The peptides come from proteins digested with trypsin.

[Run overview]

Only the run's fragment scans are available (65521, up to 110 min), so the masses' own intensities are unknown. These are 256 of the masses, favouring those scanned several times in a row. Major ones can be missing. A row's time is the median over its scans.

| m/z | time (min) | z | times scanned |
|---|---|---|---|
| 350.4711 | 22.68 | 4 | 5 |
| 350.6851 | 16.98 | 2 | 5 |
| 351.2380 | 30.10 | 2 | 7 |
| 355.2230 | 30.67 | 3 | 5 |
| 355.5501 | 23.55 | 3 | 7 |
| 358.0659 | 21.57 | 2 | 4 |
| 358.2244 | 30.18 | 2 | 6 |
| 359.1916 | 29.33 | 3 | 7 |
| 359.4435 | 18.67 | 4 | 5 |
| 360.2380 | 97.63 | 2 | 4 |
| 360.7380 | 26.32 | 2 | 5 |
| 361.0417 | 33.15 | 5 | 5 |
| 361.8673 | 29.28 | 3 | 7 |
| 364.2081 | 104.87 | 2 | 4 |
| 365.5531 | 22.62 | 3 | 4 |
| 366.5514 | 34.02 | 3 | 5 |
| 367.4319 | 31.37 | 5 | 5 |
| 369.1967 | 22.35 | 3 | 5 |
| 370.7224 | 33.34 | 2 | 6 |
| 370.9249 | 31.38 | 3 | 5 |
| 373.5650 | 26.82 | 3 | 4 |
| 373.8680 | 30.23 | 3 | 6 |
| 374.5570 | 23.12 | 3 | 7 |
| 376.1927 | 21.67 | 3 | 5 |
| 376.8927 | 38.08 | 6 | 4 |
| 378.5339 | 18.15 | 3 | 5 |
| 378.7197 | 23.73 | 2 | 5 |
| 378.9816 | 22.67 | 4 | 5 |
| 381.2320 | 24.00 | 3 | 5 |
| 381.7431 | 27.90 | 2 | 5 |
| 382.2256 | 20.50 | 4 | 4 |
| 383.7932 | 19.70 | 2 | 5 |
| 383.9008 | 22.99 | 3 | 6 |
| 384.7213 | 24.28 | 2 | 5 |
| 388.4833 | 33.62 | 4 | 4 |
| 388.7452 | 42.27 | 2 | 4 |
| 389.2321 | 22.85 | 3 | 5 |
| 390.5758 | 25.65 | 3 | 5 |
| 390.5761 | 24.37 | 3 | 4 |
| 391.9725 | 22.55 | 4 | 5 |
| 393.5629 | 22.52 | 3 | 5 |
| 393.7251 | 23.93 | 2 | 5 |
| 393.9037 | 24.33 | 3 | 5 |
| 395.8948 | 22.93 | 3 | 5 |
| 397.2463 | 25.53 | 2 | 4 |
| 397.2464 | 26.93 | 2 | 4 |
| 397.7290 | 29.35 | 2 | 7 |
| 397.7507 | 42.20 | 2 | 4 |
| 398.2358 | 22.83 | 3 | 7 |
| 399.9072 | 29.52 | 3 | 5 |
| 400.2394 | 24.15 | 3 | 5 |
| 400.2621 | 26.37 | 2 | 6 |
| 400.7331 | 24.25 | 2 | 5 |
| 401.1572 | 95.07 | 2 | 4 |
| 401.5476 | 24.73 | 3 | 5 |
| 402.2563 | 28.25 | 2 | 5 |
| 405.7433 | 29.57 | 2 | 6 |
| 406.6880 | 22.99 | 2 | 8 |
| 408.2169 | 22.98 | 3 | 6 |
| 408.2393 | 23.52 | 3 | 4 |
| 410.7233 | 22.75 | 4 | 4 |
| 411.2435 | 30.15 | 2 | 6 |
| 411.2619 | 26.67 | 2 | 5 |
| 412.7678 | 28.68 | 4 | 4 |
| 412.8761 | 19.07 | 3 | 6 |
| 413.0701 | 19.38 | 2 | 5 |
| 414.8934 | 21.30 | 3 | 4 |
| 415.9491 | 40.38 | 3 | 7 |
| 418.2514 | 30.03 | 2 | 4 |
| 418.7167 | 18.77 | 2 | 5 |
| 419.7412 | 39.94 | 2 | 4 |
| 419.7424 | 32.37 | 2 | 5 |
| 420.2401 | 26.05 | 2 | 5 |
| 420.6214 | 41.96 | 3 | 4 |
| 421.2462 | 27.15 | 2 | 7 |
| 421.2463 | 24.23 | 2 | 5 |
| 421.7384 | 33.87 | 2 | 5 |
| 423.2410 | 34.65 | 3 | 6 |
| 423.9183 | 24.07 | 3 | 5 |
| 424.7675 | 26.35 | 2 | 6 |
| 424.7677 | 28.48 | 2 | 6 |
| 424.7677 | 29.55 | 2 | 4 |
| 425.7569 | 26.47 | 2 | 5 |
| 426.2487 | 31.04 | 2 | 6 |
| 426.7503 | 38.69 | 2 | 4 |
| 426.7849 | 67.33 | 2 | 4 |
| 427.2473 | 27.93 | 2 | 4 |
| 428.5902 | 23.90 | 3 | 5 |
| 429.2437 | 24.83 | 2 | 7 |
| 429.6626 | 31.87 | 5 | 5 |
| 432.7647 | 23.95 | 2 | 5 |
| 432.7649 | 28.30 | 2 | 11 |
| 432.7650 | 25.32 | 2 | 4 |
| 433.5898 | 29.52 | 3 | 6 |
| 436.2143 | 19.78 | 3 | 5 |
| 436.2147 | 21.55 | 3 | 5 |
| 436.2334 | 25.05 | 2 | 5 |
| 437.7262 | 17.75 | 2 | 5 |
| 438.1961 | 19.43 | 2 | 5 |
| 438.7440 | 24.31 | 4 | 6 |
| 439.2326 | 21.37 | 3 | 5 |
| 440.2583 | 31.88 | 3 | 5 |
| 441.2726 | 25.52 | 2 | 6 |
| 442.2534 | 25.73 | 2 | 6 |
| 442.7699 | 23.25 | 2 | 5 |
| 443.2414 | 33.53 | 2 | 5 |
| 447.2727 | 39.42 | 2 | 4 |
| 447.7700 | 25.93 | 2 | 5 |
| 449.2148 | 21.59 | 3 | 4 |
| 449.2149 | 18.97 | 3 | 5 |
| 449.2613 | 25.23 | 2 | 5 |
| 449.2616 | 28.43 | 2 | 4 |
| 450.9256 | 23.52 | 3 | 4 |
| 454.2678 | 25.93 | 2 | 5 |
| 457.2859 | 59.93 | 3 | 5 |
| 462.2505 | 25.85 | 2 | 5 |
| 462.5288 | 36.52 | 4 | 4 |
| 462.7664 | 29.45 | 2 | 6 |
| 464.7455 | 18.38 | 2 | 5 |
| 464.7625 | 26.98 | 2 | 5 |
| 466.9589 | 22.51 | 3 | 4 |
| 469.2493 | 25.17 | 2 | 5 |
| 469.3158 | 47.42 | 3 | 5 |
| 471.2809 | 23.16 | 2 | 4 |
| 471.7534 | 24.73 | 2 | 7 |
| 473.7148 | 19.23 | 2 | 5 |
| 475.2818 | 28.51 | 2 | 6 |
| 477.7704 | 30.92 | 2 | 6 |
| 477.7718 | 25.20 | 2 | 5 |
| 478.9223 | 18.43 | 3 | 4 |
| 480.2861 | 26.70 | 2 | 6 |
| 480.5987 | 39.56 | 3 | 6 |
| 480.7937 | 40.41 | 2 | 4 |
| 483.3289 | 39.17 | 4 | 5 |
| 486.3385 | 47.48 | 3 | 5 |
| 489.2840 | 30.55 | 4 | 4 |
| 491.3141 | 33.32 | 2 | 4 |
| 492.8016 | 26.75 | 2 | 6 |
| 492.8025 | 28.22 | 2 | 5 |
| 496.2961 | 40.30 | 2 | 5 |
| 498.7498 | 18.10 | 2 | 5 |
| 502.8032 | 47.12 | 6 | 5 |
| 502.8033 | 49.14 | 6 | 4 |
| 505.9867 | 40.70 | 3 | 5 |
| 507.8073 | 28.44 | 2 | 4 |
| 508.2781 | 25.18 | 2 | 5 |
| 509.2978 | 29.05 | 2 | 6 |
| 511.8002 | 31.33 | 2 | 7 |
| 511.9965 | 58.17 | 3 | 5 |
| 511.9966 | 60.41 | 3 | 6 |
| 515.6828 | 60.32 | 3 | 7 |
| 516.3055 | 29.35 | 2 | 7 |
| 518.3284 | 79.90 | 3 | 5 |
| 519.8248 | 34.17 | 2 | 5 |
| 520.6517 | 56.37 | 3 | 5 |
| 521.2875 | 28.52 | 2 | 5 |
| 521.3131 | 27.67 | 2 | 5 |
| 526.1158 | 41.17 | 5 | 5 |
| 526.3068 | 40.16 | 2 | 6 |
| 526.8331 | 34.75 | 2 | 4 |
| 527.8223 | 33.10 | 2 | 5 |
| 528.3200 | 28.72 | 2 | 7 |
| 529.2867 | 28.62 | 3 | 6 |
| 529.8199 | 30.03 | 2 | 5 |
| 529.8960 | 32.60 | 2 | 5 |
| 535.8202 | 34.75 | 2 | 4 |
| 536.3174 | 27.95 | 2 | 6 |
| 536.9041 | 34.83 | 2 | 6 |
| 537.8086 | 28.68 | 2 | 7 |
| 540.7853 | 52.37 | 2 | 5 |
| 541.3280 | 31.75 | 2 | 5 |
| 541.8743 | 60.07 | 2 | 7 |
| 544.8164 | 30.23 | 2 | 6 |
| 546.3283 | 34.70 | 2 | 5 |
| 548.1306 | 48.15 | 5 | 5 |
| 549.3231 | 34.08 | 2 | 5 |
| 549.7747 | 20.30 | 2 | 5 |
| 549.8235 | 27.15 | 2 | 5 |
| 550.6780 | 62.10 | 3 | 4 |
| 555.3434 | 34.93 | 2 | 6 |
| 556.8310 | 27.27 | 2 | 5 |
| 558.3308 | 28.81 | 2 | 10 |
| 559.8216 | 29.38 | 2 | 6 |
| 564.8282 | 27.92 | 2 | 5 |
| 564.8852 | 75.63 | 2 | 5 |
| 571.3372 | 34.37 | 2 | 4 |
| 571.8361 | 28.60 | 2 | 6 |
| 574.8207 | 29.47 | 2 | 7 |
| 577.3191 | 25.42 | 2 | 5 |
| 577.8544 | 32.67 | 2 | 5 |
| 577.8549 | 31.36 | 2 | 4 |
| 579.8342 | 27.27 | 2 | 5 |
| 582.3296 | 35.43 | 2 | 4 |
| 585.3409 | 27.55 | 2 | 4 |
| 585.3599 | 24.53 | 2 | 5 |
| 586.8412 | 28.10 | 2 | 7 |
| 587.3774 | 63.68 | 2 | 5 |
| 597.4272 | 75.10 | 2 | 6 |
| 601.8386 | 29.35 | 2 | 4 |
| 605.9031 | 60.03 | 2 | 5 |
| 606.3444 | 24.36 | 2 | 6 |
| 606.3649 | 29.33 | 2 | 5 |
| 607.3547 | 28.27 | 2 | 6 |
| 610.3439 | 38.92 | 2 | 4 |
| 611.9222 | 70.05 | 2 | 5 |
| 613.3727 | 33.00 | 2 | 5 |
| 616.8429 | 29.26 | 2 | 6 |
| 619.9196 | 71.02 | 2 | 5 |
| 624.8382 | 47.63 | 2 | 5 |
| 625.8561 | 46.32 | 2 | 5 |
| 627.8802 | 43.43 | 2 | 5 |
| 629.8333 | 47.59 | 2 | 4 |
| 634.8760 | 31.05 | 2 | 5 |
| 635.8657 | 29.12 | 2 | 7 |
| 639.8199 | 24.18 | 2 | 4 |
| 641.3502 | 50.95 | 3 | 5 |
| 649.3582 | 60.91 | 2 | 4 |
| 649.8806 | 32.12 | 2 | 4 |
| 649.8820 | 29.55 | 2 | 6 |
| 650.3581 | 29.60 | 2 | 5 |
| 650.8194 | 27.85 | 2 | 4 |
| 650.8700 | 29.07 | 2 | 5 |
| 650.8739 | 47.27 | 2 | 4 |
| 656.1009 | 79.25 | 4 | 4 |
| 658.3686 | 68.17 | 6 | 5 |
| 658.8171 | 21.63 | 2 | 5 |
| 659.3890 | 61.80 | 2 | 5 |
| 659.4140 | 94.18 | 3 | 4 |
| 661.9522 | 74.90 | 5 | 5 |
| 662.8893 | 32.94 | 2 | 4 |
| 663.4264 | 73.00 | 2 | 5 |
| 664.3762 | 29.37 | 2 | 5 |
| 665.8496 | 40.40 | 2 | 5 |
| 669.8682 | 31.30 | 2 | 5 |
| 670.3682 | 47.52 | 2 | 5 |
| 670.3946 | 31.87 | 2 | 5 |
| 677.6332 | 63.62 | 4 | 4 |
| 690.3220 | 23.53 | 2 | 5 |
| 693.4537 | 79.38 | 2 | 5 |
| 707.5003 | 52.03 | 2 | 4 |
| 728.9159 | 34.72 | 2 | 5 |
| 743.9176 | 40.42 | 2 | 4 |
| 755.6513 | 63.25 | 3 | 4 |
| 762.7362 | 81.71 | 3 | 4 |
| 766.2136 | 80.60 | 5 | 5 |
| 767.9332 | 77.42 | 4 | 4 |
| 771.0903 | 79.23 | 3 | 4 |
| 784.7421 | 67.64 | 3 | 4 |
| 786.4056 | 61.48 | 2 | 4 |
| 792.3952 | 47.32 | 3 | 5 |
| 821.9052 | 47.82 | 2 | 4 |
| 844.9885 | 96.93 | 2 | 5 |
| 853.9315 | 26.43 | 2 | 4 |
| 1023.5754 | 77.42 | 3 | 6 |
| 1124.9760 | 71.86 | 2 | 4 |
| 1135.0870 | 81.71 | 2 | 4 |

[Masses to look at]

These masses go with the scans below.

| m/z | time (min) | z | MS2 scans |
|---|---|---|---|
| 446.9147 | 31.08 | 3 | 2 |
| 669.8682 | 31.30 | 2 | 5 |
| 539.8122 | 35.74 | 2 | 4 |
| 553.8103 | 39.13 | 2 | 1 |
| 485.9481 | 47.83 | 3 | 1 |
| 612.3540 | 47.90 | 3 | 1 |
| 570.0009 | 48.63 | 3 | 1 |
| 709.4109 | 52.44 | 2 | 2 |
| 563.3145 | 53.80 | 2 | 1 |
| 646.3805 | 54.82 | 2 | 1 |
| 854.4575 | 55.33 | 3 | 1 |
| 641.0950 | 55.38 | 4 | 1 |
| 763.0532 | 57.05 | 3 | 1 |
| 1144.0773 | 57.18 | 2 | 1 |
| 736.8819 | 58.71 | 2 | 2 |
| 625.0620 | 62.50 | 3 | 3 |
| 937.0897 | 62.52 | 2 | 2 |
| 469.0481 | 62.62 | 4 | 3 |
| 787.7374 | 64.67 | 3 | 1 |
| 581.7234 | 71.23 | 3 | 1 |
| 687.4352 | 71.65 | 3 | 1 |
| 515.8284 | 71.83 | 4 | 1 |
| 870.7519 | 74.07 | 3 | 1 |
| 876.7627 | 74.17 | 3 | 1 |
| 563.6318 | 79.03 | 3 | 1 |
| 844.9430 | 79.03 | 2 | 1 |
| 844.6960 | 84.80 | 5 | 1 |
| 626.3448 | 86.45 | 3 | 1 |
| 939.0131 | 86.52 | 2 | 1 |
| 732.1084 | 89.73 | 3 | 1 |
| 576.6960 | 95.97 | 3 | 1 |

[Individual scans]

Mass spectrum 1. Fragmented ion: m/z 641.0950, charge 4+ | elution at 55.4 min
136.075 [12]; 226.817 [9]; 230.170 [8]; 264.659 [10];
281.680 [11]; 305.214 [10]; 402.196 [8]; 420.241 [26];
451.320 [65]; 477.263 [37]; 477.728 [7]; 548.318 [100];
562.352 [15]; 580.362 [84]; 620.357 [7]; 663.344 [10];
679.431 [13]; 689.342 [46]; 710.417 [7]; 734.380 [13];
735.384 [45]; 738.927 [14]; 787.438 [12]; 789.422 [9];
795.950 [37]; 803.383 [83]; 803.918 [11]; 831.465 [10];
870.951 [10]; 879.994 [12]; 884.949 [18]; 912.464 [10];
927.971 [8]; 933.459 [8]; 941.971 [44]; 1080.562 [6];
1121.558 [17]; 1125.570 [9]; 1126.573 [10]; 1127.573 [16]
Labelled peaks: 136.075 = immonium Y; 281.680 = y2-H2O^2; 305.214 = tag ion; 420.241 = b1; 451.320 = y1; 477.263 = b2; 562.352 = y2-H2O; 580.362 = y2; 679.431 = y3; 689.342 = b4; 710.417 = y9^2; 738.927 = y10^2; 787.438 = y11-NH3^2; 795.950 = y11^2; 803.383 = b5; 831.465 = y12^2; 879.994 = y13^2; 884.949 = b14^2; 933.459 = b15-NH3^2; 941.971 = b15^2
Plausible peptides:
1) (+304.21)-DGPDNPANGPRPLYNVEK(+304.21), 0.99

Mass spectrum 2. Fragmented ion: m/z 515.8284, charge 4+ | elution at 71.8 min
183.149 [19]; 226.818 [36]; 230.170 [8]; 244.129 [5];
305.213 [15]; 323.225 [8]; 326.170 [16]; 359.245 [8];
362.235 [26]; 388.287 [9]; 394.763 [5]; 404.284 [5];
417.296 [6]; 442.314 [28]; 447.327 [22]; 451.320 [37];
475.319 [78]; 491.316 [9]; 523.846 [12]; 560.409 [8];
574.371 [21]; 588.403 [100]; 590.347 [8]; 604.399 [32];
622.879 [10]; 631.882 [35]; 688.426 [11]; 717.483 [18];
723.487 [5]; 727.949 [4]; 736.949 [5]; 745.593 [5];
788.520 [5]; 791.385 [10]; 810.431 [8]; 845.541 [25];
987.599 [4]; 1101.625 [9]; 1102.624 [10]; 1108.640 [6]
Labelled peaks: 305.213 = tag ion; 326.170 = internal-PID; 362.235 = b1; 442.314 = y2^2; 447.327 = a2; 451.320 = y1; 475.319 = b2; 523.846 = y3^2; 560.409 = a3; 574.371 = y4^2; 588.403 = b3; 622.879 = y5-H2O^2; 631.882 = y5^2; 688.426 = y6^2; 727.949 = y7-H2O^2; 736.949 = y7^2
Plausible peptides:
1) (+304.21)-GILPIDTYK(+304.21)K(+304.21), 0.99

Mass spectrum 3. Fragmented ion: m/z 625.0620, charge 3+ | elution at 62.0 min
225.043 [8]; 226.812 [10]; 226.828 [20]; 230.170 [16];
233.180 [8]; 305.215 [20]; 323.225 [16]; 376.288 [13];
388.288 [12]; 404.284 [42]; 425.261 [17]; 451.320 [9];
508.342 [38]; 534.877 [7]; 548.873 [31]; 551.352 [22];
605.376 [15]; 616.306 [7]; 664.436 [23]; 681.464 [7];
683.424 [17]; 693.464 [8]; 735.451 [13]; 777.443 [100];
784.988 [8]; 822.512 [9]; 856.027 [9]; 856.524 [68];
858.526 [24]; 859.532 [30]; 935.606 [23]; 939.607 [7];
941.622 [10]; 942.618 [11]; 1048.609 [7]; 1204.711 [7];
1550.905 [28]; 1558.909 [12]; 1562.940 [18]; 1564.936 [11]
Labelled peaks: 305.215 = tag ion; 376.288 = a1; 404.284 = b1; 451.320 = y1; 508.342 = y2; 548.873 = b4^2; 551.352 = b2; 605.376 = y6^2; 664.436 = b3; 683.424 = b7^2; 693.464 = internal-FIK(+304.21); 735.451 = y8^2; 777.443 = y5
Plausible peptides:
1) (+304.21)-VFIK(+304.21)PGN(+0.98)GK(+304.21), 0.98

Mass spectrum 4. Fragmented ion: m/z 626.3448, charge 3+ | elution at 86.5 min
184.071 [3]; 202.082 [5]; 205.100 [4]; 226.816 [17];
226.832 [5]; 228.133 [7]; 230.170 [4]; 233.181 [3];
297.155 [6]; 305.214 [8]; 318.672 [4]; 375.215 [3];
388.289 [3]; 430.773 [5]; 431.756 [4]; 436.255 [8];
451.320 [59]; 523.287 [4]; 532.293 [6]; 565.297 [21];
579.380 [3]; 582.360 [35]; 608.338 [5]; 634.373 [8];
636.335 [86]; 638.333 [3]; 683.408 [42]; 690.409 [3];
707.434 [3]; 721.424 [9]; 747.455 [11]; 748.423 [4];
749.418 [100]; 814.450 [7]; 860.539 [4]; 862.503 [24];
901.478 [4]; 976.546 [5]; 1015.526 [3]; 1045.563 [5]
Labelled peaks: 184.071 = internal-NS-H2O; 202.082 = internal-NS; 228.133 = internal-IN; 305.214 = tag ion; 436.255 = b1; 451.320 = y1; 565.297 = b2; 582.360 = y2; 608.338 = a3; 636.335 = b3; 683.408 = y3; 721.424 = a4; 749.418 = b4; 814.450 = y4; 862.503 = b5; 901.478 = y5; 976.546 = b6; 1015.526 = y6; 1045.563 = b7-H2O
Plausible peptides:
1) (+304.21)-MEAIINSMTMK(+304.21), 0.99
Probably mixed in: (+304.21)-LTDILAAGLQQK(+304.21), 3+, precursor 627.05. Ions: 579.380 = y2; 634.373 = b3; 707.434 = y3; 747.455 = b4; 860.539 = b5

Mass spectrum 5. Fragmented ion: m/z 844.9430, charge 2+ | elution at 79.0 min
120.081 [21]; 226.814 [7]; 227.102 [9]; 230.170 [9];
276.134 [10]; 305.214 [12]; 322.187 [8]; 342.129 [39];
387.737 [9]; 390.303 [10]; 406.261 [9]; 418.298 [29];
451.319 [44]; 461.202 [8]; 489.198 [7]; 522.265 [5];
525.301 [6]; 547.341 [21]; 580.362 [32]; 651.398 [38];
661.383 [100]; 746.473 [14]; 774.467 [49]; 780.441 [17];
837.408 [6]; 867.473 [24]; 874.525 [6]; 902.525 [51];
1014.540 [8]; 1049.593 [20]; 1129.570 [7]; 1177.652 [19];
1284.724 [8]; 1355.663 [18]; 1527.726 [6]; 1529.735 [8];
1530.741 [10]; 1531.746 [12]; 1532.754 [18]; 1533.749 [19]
Labelled peaks: 120.081 = immonium F; 305.214 = tag ion; 322.187 = y2; 522.265 = y4; 525.301 = b2; 837.408 = y7
Plausible peptides:
1) (+304.21)-GYVVESVEAEFR, 0.90
Probably mixed in: (+304.21)-IENIQFQPEDFSEAEK(+304.21), 3+, precursor 844.77. Ions: 451.319 = y1; 547.341 = b2; 580.362 = y2; 651.398 = y3; 661.383 = b3; 774.467 = b4; 780.441 = y4; 867.473 = y5; 902.525 = b5; 1014.540 = y6; 1049.593 = b6; 1129.570 = y7; 1177.652 = b7; 1355.663 = y9

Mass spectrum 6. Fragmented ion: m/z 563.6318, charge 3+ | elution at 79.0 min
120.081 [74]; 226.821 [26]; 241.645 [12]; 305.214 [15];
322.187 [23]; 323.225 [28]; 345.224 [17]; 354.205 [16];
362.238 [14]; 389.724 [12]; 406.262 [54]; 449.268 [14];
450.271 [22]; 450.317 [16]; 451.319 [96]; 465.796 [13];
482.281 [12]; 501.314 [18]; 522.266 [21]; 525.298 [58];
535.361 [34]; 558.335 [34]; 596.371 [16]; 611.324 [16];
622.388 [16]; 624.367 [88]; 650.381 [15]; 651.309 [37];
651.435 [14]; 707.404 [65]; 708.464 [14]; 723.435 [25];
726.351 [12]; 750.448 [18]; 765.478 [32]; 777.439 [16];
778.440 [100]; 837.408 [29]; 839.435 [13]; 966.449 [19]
Same neutral mass as scan 5, in a different charge state and at about the same time. Shared peaks include that scan's b2, y2, y4 and y7.
Labelled peaks: 120.081 = immonium F; 305.214 = tag ion; 322.187 = y2; 362.238 = b1; 522.266 = y4; 525.298 = b2; 596.371 = a3; 624.367 = b3; 651.309 = y5; 723.435 = b4; 837.408 = y7; 966.449 = y8
Plausible peptides:
1) (+304.21)-GYVVESVEAEFR, 0.99
Probably mixed in: (+304.21)-TPFGAFGGSLK(+304.21), 3+, precursor 564.00. Ions: 451.319 = y1; 650.381 = b3; 651.435 = y3; 707.404 = b4; 765.478 = y5; 778.440 = b5

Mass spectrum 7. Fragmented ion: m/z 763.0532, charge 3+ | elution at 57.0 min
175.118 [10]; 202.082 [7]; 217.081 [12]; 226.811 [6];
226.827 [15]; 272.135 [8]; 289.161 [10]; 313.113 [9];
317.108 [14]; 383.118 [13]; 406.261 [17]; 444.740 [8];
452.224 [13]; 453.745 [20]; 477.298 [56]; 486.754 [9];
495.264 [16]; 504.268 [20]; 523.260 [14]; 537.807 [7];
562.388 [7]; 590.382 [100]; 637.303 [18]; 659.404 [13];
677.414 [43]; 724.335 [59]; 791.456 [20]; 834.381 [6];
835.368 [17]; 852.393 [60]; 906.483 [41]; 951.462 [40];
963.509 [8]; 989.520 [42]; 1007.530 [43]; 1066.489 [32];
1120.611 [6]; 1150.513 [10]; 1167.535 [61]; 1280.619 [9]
Labelled peaks: 175.118 = y1; 202.082 = internal-SN; 217.081 = internal-DT; 272.135 = y2-NH3; 289.161 = y2; 317.108 = internal-SND; 406.261 = b1; 452.224 = y3; 477.298 = b2; 523.260 = y4; 562.388 = a3; 590.382 = b3; 637.303 = y5; 659.404 = b4-H2O; 677.414 = b4; 724.335 = y6; 791.456 = b5; 834.381 = y7-H2O; 835.368 = y7-NH3; 852.393 = y7; 906.483 = b6; 951.462 = y8; 989.520 = b7-H2O; 1007.530 = b7; 1066.489 = y9; 1120.611 = b8; 1150.513 = y10-NH3; 1167.535 = y10; 1280.619 = y11
Plausible peptides:
1) (+304.21)-TALSNDTITDVQSNAYNR, 0.99

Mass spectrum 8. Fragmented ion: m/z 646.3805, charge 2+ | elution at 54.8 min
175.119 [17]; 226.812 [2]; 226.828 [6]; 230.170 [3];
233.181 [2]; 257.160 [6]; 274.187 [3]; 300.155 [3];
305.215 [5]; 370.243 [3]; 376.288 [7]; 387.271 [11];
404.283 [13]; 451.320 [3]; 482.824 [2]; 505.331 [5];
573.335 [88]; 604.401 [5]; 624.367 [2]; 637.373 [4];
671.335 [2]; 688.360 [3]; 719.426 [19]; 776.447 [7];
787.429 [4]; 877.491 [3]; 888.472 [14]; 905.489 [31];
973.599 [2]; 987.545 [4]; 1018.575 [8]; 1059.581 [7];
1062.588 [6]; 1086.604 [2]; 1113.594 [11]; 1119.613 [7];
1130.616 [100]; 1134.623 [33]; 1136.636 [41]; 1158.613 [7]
Labelled peaks: 175.119 = y1; 257.160 = y2-NH3; 274.187 = y2; 300.155 = internal-GEI; 305.215 = tag ion; 370.243 = y3-NH3; 376.288 = a1; 387.271 = y3; 404.283 = b1; 505.331 = b2; 573.335 = y5; 604.401 = b3; 637.373 = prec-H2O^2; 671.335 = y6-NH3; 688.360 = y6; 719.426 = b4; 776.447 = b5; 787.429 = y7; 877.491 = a6; 888.472 = y8; 905.489 = b6; 1018.575 = b7
Plausible peptides:
1) (+304.21)-VTVDGEIVR, 0.99

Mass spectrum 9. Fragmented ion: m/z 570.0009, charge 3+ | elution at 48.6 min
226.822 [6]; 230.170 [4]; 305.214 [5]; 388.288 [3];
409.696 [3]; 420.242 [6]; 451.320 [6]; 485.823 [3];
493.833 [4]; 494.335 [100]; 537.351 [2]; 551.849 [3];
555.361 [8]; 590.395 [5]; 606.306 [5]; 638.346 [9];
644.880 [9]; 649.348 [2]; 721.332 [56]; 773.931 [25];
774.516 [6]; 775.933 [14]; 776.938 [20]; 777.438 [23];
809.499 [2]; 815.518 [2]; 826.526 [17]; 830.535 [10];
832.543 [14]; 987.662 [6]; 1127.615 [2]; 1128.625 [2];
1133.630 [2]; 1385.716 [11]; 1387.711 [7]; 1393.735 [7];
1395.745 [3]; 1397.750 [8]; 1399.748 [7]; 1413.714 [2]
Labelled peaks: 305.214 = tag ion; 420.242 = b1; 451.320 = y1; 485.823 = y6-NH3^2; 494.335 = y6^2; 537.351 = internal-PVAIR; 551.849 = y7^2; 590.395 = y2-NH3; 606.306 = b3; 644.880 = y9^2; 721.332 = b4; 774.516 = y4-NH3; 987.662 = y6
Plausible peptides:
1) (+304.21)-N(+0.98)GEDPVAIRK(+304.21), 0.75

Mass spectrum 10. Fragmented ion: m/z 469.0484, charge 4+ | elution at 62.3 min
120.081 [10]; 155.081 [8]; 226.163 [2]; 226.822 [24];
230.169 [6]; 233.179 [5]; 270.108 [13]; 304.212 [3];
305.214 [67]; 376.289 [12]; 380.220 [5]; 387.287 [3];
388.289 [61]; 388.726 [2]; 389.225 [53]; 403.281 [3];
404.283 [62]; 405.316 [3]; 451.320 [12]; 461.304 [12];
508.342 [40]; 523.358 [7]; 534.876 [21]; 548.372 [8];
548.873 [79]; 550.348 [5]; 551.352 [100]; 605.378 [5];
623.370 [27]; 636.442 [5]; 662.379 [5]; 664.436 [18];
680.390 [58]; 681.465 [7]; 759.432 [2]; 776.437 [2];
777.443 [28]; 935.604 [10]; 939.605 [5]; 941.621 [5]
Same neutral mass as scan 3, in a different charge state and at about the same time. The peaks in common include that scan's b1, b2, b3, b4^2, y1, y2, y5 and y6^2.
Labelled peaks: 120.081 = immonium F; 155.081 = internal-PG; 226.163 = y1^2; 270.108 = internal-PGN(+0.98); 305.214 = tag ion; 376.289 = a1; 389.225 = y5^2; 404.283 = b1; 451.320 = y1; 508.342 = y2; 523.358 = a2; 548.873 = b4^2; 551.352 = b2; 605.378 = y6^2; 623.370 = y3; 636.442 = a3; 662.379 = y4-H2O; 664.436 = b3; 680.390 = y4; 777.443 = y5
Plausible peptides:
1) (+304.21)-VFIK(+304.21)PGN(+0.98)GK(+304.21), 0.99

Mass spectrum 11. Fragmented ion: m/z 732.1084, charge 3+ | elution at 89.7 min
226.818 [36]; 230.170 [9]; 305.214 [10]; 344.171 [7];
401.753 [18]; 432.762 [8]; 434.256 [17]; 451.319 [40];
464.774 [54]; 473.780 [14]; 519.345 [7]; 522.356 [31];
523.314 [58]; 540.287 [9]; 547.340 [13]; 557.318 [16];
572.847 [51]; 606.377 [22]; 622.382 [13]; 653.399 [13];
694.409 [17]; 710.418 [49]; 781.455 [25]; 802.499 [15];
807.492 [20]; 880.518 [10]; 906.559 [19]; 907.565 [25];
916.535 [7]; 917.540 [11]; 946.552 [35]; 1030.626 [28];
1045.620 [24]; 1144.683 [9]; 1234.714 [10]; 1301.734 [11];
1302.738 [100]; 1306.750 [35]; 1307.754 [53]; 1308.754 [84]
Labelled peaks: 305.214 = tag ion; 451.319 = y1; 519.345 = b2; 522.356 = y2; 606.377 = b3; 653.399 = y3; 710.418 = y4; 781.455 = y5; 802.499 = b5; 880.518 = y6; 946.552 = b7; 1045.620 = b8; 1144.683 = b9
Plausible peptides:
1) (+304.21)-TLSPVSGVVVAVAGMAK(+304.21), 0.50
2) (+304.21)-TISPVSGVVVAVAGMAK(+304.21), 0.50
These differ only by I and L, which have the same mass.
Probably mixed in: (+304.21)-ELFIVPVWR, 2+, precursor 731.94. Ions: 547.340 = b2; 557.318 = y4; 694.409 = b3; 807.492 = b4; 906.559 = b5; 916.535 = y7

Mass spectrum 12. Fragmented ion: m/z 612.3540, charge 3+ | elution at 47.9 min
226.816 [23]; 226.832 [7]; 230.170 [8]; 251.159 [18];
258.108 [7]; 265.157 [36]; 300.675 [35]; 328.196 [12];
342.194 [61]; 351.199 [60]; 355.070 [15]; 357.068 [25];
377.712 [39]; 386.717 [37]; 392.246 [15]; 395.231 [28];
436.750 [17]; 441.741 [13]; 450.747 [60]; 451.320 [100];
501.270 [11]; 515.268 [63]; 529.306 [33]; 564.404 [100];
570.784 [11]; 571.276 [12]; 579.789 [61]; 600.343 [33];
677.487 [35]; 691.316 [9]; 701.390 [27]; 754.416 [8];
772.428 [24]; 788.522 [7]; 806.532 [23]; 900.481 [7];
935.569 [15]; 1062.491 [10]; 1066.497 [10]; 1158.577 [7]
Labelled peaks: 258.108 = internal-QE; 265.157 = b2^2; 300.675 = b3^2; 342.194 = b4-H2O^2; 351.199 = b4^2; 377.712 = b5-H2O^2; 386.717 = b5^2; 392.246 = b1; 441.741 = b6-H2O^2; 450.747 = b6^2; 451.320 = y1; 515.268 = b7^2; 529.306 = b2; 564.404 = y2; 570.784 = b8-H2O^2; 571.276 = b8-NH3^2; 579.789 = b8^2; 600.343 = b3; 677.487 = y3; 701.390 = b4; 754.416 = b5-H2O; 772.428 = b5; 788.522 = y4-H2O; 806.532 = y4; 900.481 = b6; 935.569 = y5; 1158.577 = b8
Plausible peptides:
1) (+304.21)-SHATAQEEILK(+304.21), 0.99

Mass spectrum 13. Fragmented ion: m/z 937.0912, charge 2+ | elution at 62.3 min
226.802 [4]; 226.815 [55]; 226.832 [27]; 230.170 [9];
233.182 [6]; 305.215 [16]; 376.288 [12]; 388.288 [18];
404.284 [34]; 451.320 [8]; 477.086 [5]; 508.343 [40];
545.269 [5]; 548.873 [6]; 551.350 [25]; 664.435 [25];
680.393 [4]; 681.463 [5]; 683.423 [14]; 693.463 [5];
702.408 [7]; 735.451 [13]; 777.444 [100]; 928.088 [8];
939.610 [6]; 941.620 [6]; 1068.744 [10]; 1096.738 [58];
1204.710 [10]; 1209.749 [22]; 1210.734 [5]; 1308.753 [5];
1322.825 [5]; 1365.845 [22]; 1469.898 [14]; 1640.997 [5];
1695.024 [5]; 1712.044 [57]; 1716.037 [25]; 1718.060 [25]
The same neutral mass as scan 10, in a different charge state and at about the same time. The peaks in common include scan 10's b1, b2, b3, b4^2, y1, y2, y4 and y5.
Labelled peaks: 305.215 = tag ion; 376.288 = a1; 404.284 = b1; 451.320 = y1; 508.343 = y2; 548.873 = b4^2; 551.350 = b2; 664.435 = b3; 680.393 = y4; 683.423 = b7^2; 693.463 = internal-FIK(+304.21); 702.408 = internal-K(+304.21)PGN(+0.98); 735.451 = y8^2; 777.444 = y5; 928.088 = prec-H2O^2; 1068.744 = a4; 1096.738 = b4; 1209.749 = y6; 1322.825 = y7; 1365.845 = b7; 1469.898 = y8
Plausible peptides:
1) (+304.21)-VFIK(+304.21)PGN(+0.98)GK(+304.21), 0.99

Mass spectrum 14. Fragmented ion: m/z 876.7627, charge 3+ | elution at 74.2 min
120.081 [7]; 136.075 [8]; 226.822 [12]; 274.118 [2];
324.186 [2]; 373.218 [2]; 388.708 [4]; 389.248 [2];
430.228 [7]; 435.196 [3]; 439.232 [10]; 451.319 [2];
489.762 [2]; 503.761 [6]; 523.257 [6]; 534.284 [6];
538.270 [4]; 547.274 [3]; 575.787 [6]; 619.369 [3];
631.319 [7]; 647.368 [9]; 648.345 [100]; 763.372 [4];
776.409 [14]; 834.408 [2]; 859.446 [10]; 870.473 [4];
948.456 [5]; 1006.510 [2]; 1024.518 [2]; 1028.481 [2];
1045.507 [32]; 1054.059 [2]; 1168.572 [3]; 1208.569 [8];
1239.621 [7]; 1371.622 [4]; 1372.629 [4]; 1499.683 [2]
Labelled peaks: 120.081 = immonium F; 136.075 = immonium Y; 389.248 = y3; 534.284 = b2; 619.369 = a3; 631.319 = y5-NH3; 647.368 = b3; 648.345 = y5; 763.372 = y6; 776.409 = b4; 834.408 = y7; 859.446 = b5-H2O; 948.456 = y8; 1006.510 = b6-H2O; 1024.518 = b6; 1168.572 = b8; 1239.621 = b9
Plausible peptides:
1) (+304.21)-DNIETFSGAYYP(+15.99)NADQMITR at M+2, 0.85

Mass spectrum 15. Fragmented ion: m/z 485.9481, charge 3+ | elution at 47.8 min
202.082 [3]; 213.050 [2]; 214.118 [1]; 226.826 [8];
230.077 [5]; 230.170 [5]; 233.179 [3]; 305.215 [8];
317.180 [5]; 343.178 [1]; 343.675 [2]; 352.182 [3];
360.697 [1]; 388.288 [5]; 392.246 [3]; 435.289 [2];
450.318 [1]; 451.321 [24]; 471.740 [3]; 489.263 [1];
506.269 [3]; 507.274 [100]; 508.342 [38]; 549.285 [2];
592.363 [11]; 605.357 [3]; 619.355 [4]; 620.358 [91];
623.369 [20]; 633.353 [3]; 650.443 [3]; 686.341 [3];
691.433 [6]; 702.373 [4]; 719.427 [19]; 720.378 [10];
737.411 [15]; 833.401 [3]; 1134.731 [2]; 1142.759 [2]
Labelled peaks: 202.082 = internal-ND-CO; 214.118 = internal-VN; 230.077 = internal-ND; 305.215 = tag ion; 360.697 = y4-NH3^2; 392.246 = b1; 451.321 = y1; 489.263 = b2-H2O; 507.274 = b2; 508.342 = y2; 592.363 = a3; 605.357 = y3-H2O; 620.358 = b3; 623.369 = y3; 691.433 = a4; 719.427 = b4; 737.411 = y4
Plausible peptides:
1) (+304.21)-SDLVNDGK(+304.21), 0.99

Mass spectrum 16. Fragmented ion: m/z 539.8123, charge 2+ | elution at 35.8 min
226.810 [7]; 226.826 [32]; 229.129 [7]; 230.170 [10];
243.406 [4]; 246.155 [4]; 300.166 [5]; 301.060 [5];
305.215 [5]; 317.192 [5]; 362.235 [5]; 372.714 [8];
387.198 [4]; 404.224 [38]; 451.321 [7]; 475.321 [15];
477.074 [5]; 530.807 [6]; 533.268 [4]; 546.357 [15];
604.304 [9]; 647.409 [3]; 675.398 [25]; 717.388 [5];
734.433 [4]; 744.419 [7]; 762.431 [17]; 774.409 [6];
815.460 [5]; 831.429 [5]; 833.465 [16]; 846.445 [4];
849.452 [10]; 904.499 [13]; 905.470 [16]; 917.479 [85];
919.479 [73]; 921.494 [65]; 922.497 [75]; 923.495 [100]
Labelled peaks: 229.129 = y2-NH3; 246.155 = y2; 300.166 = y3-NH3; 305.215 = tag ion; 317.192 = y3; 362.235 = b1; 387.198 = y4-NH3; 404.224 = y4; 475.321 = b2; 530.807 = prec-H2O^2; 533.268 = y5; 546.357 = b3; 604.304 = y6; 675.398 = b4; 717.388 = y7; 734.433 = a5; 744.419 = b5-H2O; 762.431 = b5; 815.460 = b6-H2O; 833.465 = b6; 904.499 = b7
Plausible peptides:
1) (+304.21)-GLAESAAR, 0.99

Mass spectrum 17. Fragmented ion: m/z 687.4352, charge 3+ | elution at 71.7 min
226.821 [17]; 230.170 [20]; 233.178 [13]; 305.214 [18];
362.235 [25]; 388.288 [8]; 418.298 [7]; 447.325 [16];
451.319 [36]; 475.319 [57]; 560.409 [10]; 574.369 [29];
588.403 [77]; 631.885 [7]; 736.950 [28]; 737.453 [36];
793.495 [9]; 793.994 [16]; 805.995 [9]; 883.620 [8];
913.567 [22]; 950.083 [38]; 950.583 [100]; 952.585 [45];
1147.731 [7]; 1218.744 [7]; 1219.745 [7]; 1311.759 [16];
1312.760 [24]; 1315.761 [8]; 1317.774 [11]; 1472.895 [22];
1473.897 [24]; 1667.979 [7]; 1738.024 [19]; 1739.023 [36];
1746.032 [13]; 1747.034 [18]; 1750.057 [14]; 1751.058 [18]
Same neutral mass as scan 2, at another charge and at about the same time. Recurring here: that scan's b1, b2, b3, y1, y4^2, y5^2 and y7^2.
Labelled peaks: 305.214 = tag ion; 362.235 = b1; 447.325 = a2; 451.319 = y1; 475.319 = b2; 560.409 = a3; 574.369 = y4^2; 588.403 = b3; 631.885 = y5^2; 736.950 = y7^2; 737.453 = y7^2 13C; 793.495 = y8^2; 793.994 = y8^2 13C; 883.620 = y2; 913.567 = b6; 1147.731 = y4; 1472.895 = y7; 1473.897 = y7 13C
Plausible peptides:
1) (+304.21)-GILPIDTYK(+304.21)K(+304.21), 0.99

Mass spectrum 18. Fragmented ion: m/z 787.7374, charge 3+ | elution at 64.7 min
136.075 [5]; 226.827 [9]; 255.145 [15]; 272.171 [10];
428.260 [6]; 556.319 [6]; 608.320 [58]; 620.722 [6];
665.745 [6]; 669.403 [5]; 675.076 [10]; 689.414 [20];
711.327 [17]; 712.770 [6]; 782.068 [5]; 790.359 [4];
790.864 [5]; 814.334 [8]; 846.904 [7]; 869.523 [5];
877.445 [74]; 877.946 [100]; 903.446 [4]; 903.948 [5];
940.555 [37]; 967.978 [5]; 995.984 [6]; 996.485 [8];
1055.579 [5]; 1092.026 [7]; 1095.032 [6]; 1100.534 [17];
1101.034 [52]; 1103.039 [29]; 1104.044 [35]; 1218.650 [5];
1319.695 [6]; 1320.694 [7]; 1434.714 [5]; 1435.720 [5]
Labelled peaks: 136.075 = immonium Y; 255.145 = y2-NH3; 272.171 = y2; 428.260 = y4; 556.319 = y5; 608.320 = b3; 669.403 = y6; 711.327 = b9^2; 782.068 = prec-NH3^3; 790.359 = b11^2; 790.864 = b11^2 13C; 846.904 = b12^2; 869.523 = y8; 877.445 = y15^2; 877.946 = y15^2 13C; 903.446 = b13^2; 903.948 = b13^2 13C; 940.555 = y9; 995.984 = b15^2; 996.485 = b15^2 13C; 1055.579 = y10; 1218.650 = y11; 1319.695 = y12; 1320.694 = y12 13C; 1434.714 = y13; 1435.720 = y13 13C
Plausible peptides:
1) (+304.21)-STDYRDTYDASLLQGVPR, 0.99

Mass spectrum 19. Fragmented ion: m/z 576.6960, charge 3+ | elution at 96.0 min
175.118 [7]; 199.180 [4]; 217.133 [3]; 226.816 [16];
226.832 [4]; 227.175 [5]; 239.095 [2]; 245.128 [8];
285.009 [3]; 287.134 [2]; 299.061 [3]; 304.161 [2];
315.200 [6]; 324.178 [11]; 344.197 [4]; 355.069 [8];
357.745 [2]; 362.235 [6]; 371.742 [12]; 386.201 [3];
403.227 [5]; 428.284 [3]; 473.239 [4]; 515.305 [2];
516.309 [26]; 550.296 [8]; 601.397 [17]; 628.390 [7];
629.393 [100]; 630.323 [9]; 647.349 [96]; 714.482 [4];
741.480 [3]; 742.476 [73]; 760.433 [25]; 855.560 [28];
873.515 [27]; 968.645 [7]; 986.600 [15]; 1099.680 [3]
Labelled peaks: 175.118 = y1; 199.180 = internal-LI-CO; 217.133 = internal-PF-CO; 227.175 = internal-LI; 245.128 = internal-PF; 287.134 = y2-NH3; 304.161 = y2; 324.178 = y5^2; 344.197 = internal-PFV; 362.235 = b1; 386.201 = y3-NH3; 403.227 = y3; 473.239 = internal-PFVE; 516.309 = b3; 550.296 = y4; 601.397 = a4; 629.393 = b4; 630.323 = y5-NH3; 647.349 = y5; 714.482 = a5; 742.476 = b5; 760.433 = y6; 855.560 = b6; 873.515 = y7; 968.645 = b7; 986.600 = y8; 1099.680 = y9
Plausible peptides:
1) (+304.21)-GPGLILLIPFVER, 0.99

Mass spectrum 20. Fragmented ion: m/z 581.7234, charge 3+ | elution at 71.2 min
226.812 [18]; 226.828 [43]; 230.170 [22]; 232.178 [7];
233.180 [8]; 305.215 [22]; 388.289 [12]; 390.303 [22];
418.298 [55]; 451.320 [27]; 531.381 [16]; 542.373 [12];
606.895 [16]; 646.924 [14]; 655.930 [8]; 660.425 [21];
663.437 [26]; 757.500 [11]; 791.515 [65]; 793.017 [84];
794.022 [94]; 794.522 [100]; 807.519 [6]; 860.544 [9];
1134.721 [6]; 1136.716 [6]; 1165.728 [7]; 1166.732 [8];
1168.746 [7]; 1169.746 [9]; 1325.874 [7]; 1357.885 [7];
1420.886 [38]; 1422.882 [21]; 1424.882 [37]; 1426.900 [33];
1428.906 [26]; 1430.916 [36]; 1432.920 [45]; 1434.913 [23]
Labelled peaks: 305.215 = tag ion; 390.303 = a1; 418.298 = b1; 451.320 = y1; 531.381 = b2; 542.373 = y4^2; 606.895 = y5^2; 646.924 = b6^2; 660.425 = b3; 663.437 = y6^2; 860.544 = b5; 1325.874 = y6
Plausible peptides:
1) (+304.21)-ILESLK(+304.21)K(+304.21), 0.98

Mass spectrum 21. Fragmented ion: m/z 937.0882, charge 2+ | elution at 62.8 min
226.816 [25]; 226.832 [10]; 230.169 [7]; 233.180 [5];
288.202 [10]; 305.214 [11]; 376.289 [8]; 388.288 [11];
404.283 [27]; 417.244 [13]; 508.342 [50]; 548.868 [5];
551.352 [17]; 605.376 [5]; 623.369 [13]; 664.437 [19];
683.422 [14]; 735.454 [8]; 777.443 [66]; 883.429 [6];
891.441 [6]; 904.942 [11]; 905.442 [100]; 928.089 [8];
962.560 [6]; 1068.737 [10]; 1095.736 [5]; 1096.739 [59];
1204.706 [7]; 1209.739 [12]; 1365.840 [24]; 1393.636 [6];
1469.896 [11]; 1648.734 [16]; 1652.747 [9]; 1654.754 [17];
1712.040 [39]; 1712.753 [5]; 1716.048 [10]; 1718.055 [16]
Same neutral mass as scan 3, at another charge. Recurring here: that scan's b2, b3, b4^2, b7^2, y2, y5, y6^2 and y8^2.
Labelled peaks: 305.214 = tag ion; 376.289 = a1; 404.283 = b1; 508.342 = y2; 548.868 = b4^2; 551.352 = b2; 605.376 = y6^2; 623.369 = y3; 664.437 = b3; 683.422 = b7^2; 735.454 = y8^2; 777.443 = y5; 928.089 = prec-H2O^2; 1068.737 = a4; 1096.739 = b4; 1209.739 = y6; 1365.840 = b7; 1469.896 = y8
Plausible peptides:
1) (+304.21)-VFIK(+304.21)PGN(+0.98)GK(+304.21), 0.99

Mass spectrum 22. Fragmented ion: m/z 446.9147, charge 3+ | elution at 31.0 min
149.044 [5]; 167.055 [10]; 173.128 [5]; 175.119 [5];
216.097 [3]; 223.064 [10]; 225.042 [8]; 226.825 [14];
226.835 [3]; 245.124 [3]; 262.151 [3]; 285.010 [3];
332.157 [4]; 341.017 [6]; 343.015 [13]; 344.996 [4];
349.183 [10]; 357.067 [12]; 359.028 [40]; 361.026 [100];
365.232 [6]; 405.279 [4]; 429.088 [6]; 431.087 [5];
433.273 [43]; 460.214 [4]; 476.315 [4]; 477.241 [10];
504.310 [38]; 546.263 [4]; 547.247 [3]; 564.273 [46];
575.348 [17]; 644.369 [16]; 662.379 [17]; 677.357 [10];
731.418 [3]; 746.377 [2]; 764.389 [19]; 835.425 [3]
Labelled peaks: 175.119 = y1; 216.097 = internal-SQ; 245.124 = y2-NH3; 262.151 = y2; 332.157 = y3-NH3; 349.183 = y3; 405.279 = a1; 433.273 = b1; 460.214 = y4-NH3; 476.315 = a2; 477.241 = y4; 504.310 = b2; 546.263 = y5-H2O; 547.247 = y5-NH3; 564.273 = y5; 575.348 = b3; 644.369 = b4-H2O; 662.379 = b4; 677.357 = y6; 746.377 = y7-H2O; 764.389 = y7; 835.425 = y8
Plausible peptides:
1) (+304.21)-QAASLSQSSR, 0.99

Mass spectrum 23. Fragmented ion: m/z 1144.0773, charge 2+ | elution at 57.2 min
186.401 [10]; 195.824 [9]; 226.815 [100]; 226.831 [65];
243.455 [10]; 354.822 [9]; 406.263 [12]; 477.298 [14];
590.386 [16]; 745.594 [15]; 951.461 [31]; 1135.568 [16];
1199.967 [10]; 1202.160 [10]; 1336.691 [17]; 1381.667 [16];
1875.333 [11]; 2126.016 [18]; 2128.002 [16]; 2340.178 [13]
The same neutral mass as scan 7, in a different charge state and at about the same time. Recurring here: scan 7's b1, b2, b3 and y8.
Labelled peaks: 406.263 = b1; 477.298 = b2; 590.386 = b3; 951.461 = y8; 1135.568 = prec-NH3^2; 1336.691 = b10; 1381.667 = y12
Plausible peptides:
1) (+304.21)-TALSNDTITDVQSNAYNR, 0.90

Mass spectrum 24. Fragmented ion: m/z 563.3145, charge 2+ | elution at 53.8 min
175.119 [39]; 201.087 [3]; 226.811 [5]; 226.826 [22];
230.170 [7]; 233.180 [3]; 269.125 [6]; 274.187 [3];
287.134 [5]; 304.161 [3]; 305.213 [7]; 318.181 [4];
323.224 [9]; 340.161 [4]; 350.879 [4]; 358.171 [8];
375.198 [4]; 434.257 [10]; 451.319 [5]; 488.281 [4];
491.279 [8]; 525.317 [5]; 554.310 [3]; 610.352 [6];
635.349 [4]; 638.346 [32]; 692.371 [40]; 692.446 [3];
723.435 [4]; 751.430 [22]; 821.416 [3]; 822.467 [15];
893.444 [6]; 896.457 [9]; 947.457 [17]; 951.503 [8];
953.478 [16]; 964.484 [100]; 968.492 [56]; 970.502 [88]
Labelled peaks: 175.119 = y1; 287.134 = y2-NH3; 304.161 = y2; 305.213 = tag ion; 318.181 = y5^2; 358.171 = y3-NH3; 375.198 = y3; 434.257 = b1; 488.281 = y4; 491.279 = b2; 554.310 = prec-H2O^2; 610.352 = a3; 635.349 = y5; 638.346 = b3; 692.371 = y6; 723.435 = a4; 751.430 = b4; 822.467 = b5; 951.503 = b6
Plausible peptides:
1) (+304.21)-EGFLAER, 0.99

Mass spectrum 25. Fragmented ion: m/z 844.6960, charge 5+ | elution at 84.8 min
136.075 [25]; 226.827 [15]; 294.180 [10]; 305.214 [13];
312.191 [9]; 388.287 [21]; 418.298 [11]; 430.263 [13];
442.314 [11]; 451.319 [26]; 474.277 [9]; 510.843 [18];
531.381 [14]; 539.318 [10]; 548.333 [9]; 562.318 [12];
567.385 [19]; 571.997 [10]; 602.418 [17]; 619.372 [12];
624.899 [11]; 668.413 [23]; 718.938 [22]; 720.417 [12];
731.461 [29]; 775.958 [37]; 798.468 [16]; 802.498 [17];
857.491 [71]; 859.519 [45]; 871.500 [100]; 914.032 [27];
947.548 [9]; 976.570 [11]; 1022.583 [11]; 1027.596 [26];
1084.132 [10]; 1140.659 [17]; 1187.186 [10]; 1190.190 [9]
Labelled peaks: 136.075 = immonium Y; 294.180 = internal-PLT-H2O; 305.214 = tag ion; 312.191 = internal-PLT; 418.298 = b1; 442.314 = y2^2; 451.319 = y1; 510.843 = y3^2; 531.381 = b2; 539.318 = internal-PLTIN; 548.333 = internal-DK(+304.21); 567.385 = y4^2; 571.997 = y9^3; 602.418 = b3; 619.372 = internal-ADK(+304.21); 624.899 = y5^2; 668.413 = y6^2; 718.938 = y7^2; 720.417 = internal-TADK(+304.21); 731.461 = b4; 775.958 = y8^2; 802.498 = b5; 857.491 = y9^2; 859.519 = b6; 871.500 = b11^2; 914.032 = y10^2; 976.570 = b13^2; 1022.583 = b7; 1027.596 = y12^2; 1084.132 = y13^2; 1140.659 = b16^2
Plausible peptides:
1) (+304.21)-LLAEAGYTADK(+304.21)PLTINLLYNTSDLHK(+304.21)K(+304.21), 0.99

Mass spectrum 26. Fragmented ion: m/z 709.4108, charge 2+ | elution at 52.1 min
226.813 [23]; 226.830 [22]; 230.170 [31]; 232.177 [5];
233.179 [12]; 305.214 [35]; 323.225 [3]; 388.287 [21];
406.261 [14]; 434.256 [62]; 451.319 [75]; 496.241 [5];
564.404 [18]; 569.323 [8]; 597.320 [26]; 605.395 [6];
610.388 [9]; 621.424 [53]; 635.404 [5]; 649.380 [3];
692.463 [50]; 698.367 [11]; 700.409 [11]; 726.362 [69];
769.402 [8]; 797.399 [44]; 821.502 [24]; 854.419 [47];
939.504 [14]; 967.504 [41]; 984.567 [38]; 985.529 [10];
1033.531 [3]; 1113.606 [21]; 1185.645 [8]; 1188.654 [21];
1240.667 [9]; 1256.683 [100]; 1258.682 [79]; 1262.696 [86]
Labelled peaks: 305.214 = tag ion; 406.261 = a1; 434.256 = b1; 451.319 = y1; 564.404 = y2; 569.323 = a2; 597.320 = b2; 621.424 = y3; 692.463 = y4; 698.367 = a3; 700.409 = prec-H2O^2; 726.362 = b3; 769.402 = a4; 797.399 = b4; 821.502 = y5; 854.419 = b5; 939.504 = a6; 967.504 = b6; 984.567 = y6
Plausible peptides:
1) (+304.21)-EYEAGLK(+304.21), 0.99

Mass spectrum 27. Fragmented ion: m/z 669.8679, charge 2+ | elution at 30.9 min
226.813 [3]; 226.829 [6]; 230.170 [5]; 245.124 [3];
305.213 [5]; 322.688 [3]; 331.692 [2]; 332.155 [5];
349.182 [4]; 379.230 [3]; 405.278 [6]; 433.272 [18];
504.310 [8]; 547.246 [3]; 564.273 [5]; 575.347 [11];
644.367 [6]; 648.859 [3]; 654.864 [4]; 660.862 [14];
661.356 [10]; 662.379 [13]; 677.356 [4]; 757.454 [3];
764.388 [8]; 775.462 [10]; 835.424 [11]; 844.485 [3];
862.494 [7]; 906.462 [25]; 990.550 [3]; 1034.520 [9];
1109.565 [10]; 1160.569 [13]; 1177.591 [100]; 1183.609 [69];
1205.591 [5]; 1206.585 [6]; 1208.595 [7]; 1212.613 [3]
Same neutral mass as scan 22, at another charge and at about the same time. Shared peaks include that scan's b2, b3, b4, y3, y5, y6, y7 and y8.
Labelled peaks: 245.124 = y2-NH3; 305.213 = tag ion; 332.155 = y3-NH3; 349.182 = y3; 405.278 = a1; 433.272 = b1; 504.310 = b2; 547.246 = y5-NH3; 564.273 = y5; 575.347 = b3; 644.367 = b4-H2O; 660.862 = prec-H2O^2; 661.356 = prec-NH3^2; 662.379 = b4; 677.356 = y6; 757.454 = b5-H2O; 764.388 = y7; 775.462 = b5; 835.424 = y8; 844.485 = b6-H2O; 862.494 = b6; 906.462 = y9; 990.550 = b7
Plausible peptides:
1) (+304.21)-QAASLSQSSR, 0.99

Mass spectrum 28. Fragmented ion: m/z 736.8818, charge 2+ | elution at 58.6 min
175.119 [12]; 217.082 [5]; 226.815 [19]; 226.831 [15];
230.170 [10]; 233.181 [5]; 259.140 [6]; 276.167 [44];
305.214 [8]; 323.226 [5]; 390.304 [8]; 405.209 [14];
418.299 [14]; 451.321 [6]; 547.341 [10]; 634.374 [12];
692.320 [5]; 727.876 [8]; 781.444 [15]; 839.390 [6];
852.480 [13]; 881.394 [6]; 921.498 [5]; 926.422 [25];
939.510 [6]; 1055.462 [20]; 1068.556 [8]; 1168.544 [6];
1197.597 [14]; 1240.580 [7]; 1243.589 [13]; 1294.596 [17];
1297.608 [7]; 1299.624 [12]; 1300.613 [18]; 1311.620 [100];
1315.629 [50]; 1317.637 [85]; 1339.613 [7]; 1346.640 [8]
Labelled peaks: 175.119 = y1; 259.140 = y2-NH3; 276.167 = y2; 305.214 = tag ion; 390.304 = a1; 405.209 = y3; 418.299 = b1; 547.341 = b2; 634.374 = b3; 692.320 = y6; 727.876 = prec-H2O^2; 781.444 = b4; 839.390 = y7; 852.480 = b5; 921.498 = b6-H2O; 926.422 = y8; 939.510 = b6; 1055.462 = y9; 1068.556 = b7; 1197.597 = b8
Plausible peptides:
1) (+304.21)-LESFASEETR, 0.99

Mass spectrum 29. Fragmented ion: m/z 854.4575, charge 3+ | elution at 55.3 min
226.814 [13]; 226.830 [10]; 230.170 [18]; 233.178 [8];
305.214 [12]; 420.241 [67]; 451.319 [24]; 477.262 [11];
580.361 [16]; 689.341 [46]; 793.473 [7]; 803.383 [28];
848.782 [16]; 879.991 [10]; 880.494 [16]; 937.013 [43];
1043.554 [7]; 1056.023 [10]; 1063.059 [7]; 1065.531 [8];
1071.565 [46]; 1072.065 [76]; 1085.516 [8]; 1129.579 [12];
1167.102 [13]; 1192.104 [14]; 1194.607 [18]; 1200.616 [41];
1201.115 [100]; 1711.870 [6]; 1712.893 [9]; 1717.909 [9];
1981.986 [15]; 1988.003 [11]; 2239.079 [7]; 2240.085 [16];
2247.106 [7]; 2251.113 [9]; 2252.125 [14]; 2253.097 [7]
The same neutral mass as scan 1, in a different charge state and at about the same time. Shared peaks include scan 1's b1, b2, b4, b5, y1, y2 and y13^2.
Labelled peaks: 305.214 = tag ion; 420.241 = b1; 451.319 = y1; 477.262 = b2; 580.361 = y2; 689.341 = b4; 793.473 = y4; 803.383 = b5; 848.782 = prec-NH3^3; 879.991 = y13^2; 880.494 = y13^2 13C; 937.013 = y14^2; 1056.023 = b17^2; 1063.059 = y17-NH3^2; 1071.565 = y17^2; 1072.065 = y17^2 13C; 1085.516 = b8; 1981.986 = b16
Plausible peptides:
1) (+304.21)-DGPDNPANGPRPLYNVEK(+304.21), 0.90

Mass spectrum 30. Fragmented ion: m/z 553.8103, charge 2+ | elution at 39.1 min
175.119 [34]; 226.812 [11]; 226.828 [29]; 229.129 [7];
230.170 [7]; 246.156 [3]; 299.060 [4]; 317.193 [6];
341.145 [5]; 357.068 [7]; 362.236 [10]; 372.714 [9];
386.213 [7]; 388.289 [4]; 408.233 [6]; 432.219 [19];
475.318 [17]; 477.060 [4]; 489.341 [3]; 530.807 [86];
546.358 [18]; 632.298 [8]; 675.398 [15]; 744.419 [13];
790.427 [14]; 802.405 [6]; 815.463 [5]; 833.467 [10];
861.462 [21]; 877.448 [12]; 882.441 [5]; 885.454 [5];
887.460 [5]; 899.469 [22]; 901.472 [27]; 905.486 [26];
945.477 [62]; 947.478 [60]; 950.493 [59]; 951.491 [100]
Relative to scan 16, this peptide measures about 28.00 Da heavier. Recurring here: that scan's b1, b2, b3, b4, y2 and y3. Shifted by that mass: that scan's b5 to 790.427, b6 to 861.462, y4 to 432.219, y6 to 632.298.
Labelled peaks: 175.119 = y1; 229.129 = y2-NH3; 246.156 = y2; 317.193 = y3; 362.236 = b1; 432.219 = y4; 475.318 = b2; 546.358 = b3; 632.298 = y6; 675.398 = b4; 790.427 = b5; 833.467 = a6; 861.462 = b6
Plausible peptides:
1) (+304.21)-GLAES(+27.99)AAR, 0.90

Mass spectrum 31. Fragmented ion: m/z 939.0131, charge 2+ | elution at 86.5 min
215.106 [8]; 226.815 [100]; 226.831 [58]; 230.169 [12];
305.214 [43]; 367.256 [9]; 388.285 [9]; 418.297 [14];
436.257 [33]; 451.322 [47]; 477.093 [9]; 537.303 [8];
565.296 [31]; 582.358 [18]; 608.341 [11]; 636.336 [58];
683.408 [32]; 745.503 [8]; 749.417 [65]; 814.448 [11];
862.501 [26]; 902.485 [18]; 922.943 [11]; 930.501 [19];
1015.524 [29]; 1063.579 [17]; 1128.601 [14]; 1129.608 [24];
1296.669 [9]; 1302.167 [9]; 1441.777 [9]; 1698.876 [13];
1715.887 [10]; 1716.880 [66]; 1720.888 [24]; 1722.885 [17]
Same neutral mass as scan 4, at another charge and at about the same time. The peaks in common include that scan's b3, b4, b5, y1, y2, y3, y4 and y6.
Labelled peaks: 305.214 = tag ion; 436.257 = b1; 451.322 = y1; 537.303 = a2; 565.296 = b2; 582.358 = y2; 608.341 = a3; 636.336 = b3; 683.408 = y3; 749.417 = b4; 814.448 = y4; 862.501 = b5; 930.501 = prec-NH3^2; 1015.524 = y6; 1063.579 = b7; 1128.601 = y7; 1441.777 = y10
Plausible peptides:
1) (+304.21)-MEAIINSMTMK(+304.21), 0.99

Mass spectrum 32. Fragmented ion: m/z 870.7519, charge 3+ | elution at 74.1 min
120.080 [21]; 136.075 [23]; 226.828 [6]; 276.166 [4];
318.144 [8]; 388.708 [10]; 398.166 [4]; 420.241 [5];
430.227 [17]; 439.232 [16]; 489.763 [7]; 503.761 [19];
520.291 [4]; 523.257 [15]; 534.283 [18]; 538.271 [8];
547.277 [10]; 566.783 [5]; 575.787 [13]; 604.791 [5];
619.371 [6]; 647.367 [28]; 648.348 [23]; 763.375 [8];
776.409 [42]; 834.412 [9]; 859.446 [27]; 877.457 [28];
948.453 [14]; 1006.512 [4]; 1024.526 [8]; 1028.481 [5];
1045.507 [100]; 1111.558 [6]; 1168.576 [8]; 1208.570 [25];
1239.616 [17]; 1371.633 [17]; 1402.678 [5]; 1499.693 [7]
Labelled peaks: 120.080 = immonium F; 136.075 = immonium Y; 276.166 = y2; 398.166 = internal-PNAD; 420.241 = b1; 520.291 = y4; 523.257 = y9^2; 534.283 = b2; 604.791 = y10^2; 619.371 = a3; 647.367 = b3; 648.348 = y5; 763.375 = y6; 776.409 = b4; 834.412 = y7; 859.446 = b5-H2O; 877.457 = b5; 948.453 = y8; 1006.512 = b6-H2O; 1024.526 = b6; 1028.481 = y9-NH3; 1045.507 = y9; 1111.558 = b7; 1168.576 = b8; 1208.570 = y10; 1239.616 = b9; 1371.633 = y11; 1402.678 = b10; 1499.693 = y13
Plausible peptides:
1) (+304.21)-DNIETFSGAYYPNADQMITR, 0.99

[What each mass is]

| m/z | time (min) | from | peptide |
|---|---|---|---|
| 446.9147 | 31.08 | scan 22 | (+304.21)-QAASLSQSSR |
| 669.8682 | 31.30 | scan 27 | (+304.21)-QAASLSQSSR |
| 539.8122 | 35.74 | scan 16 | (+304.21)-GLAESAAR |
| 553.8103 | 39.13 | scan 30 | (+304.21)-GLAES(+27.99)AAR |
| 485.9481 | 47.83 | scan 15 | (+304.21)-SDLVNDGK(+304.21) |
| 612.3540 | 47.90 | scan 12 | (+304.21)-SHATAQEEILK(+304.21) |
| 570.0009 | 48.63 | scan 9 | (+304.21)-N(+0.98)GEDPVAIRK(+304.21) (uncertain) |
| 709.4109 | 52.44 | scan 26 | (+304.21)-EYEAGLK(+304.21) |
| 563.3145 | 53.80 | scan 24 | (+304.21)-EGFLAER |
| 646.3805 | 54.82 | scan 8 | (+304.21)-VTVDGEIVR |
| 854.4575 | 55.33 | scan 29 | (+304.21)-DGPDNPANGPRPLYNVEK(+304.21) |
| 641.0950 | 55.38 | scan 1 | (+304.21)-DGPDNPANGPRPLYNVEK(+304.21) |
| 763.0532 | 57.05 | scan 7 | (+304.21)-TALSNDTITDVQSNAYNR |
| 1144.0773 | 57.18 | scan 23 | (+304.21)-TALSNDTITDVQSNAYNR |
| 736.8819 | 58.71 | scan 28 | (+304.21)-LESFASEETR |
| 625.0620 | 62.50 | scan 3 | (+304.21)-VFIK(+304.21)PGN(+0.98)GK(+304.21) |
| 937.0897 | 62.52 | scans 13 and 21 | (+304.21)-VFIK(+304.21)PGN(+0.98)GK(+304.21) |
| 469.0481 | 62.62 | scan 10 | (+304.21)-VFIK(+304.21)PGN(+0.98)GK(+304.21) |
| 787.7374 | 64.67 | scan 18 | (+304.21)-STDYRDTYDASLLQGVPR |
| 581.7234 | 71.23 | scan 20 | (+304.21)-ILESLK(+304.21)K(+304.21) |
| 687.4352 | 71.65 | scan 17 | (+304.21)-GILPIDTYK(+304.21)K(+304.21) |
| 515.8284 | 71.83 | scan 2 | (+304.21)-GILPIDTYK(+304.21)K(+304.21) |
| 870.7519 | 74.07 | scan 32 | (+304.21)-DNIETFSGAYYPNADQMITR |
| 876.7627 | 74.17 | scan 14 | (+304.21)-DNIETFSGAYYP(+15.99)NADQMITR at M+2 |
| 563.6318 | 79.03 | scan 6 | (+304.21)-GYVVESVEAEFR |
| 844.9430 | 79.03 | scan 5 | (+304.21)-GYVVESVEAEFR |
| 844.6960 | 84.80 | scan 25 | (+304.21)-LLAEAGYTADK(+304.21)PLTINLLYNTSDLHK(+304.21)K(+304.21) |
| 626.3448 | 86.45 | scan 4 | (+304.21)-MEAIINSMTMK(+304.21) |
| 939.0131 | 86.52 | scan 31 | (+304.21)-MEAIINSMTMK(+304.21) |
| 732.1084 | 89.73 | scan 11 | (+304.21)-TLSPVSGVVVAVAGMAK(+304.21) (I or L uncertain) |
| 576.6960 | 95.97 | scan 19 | (+304.21)-GPGLILLIPFVER |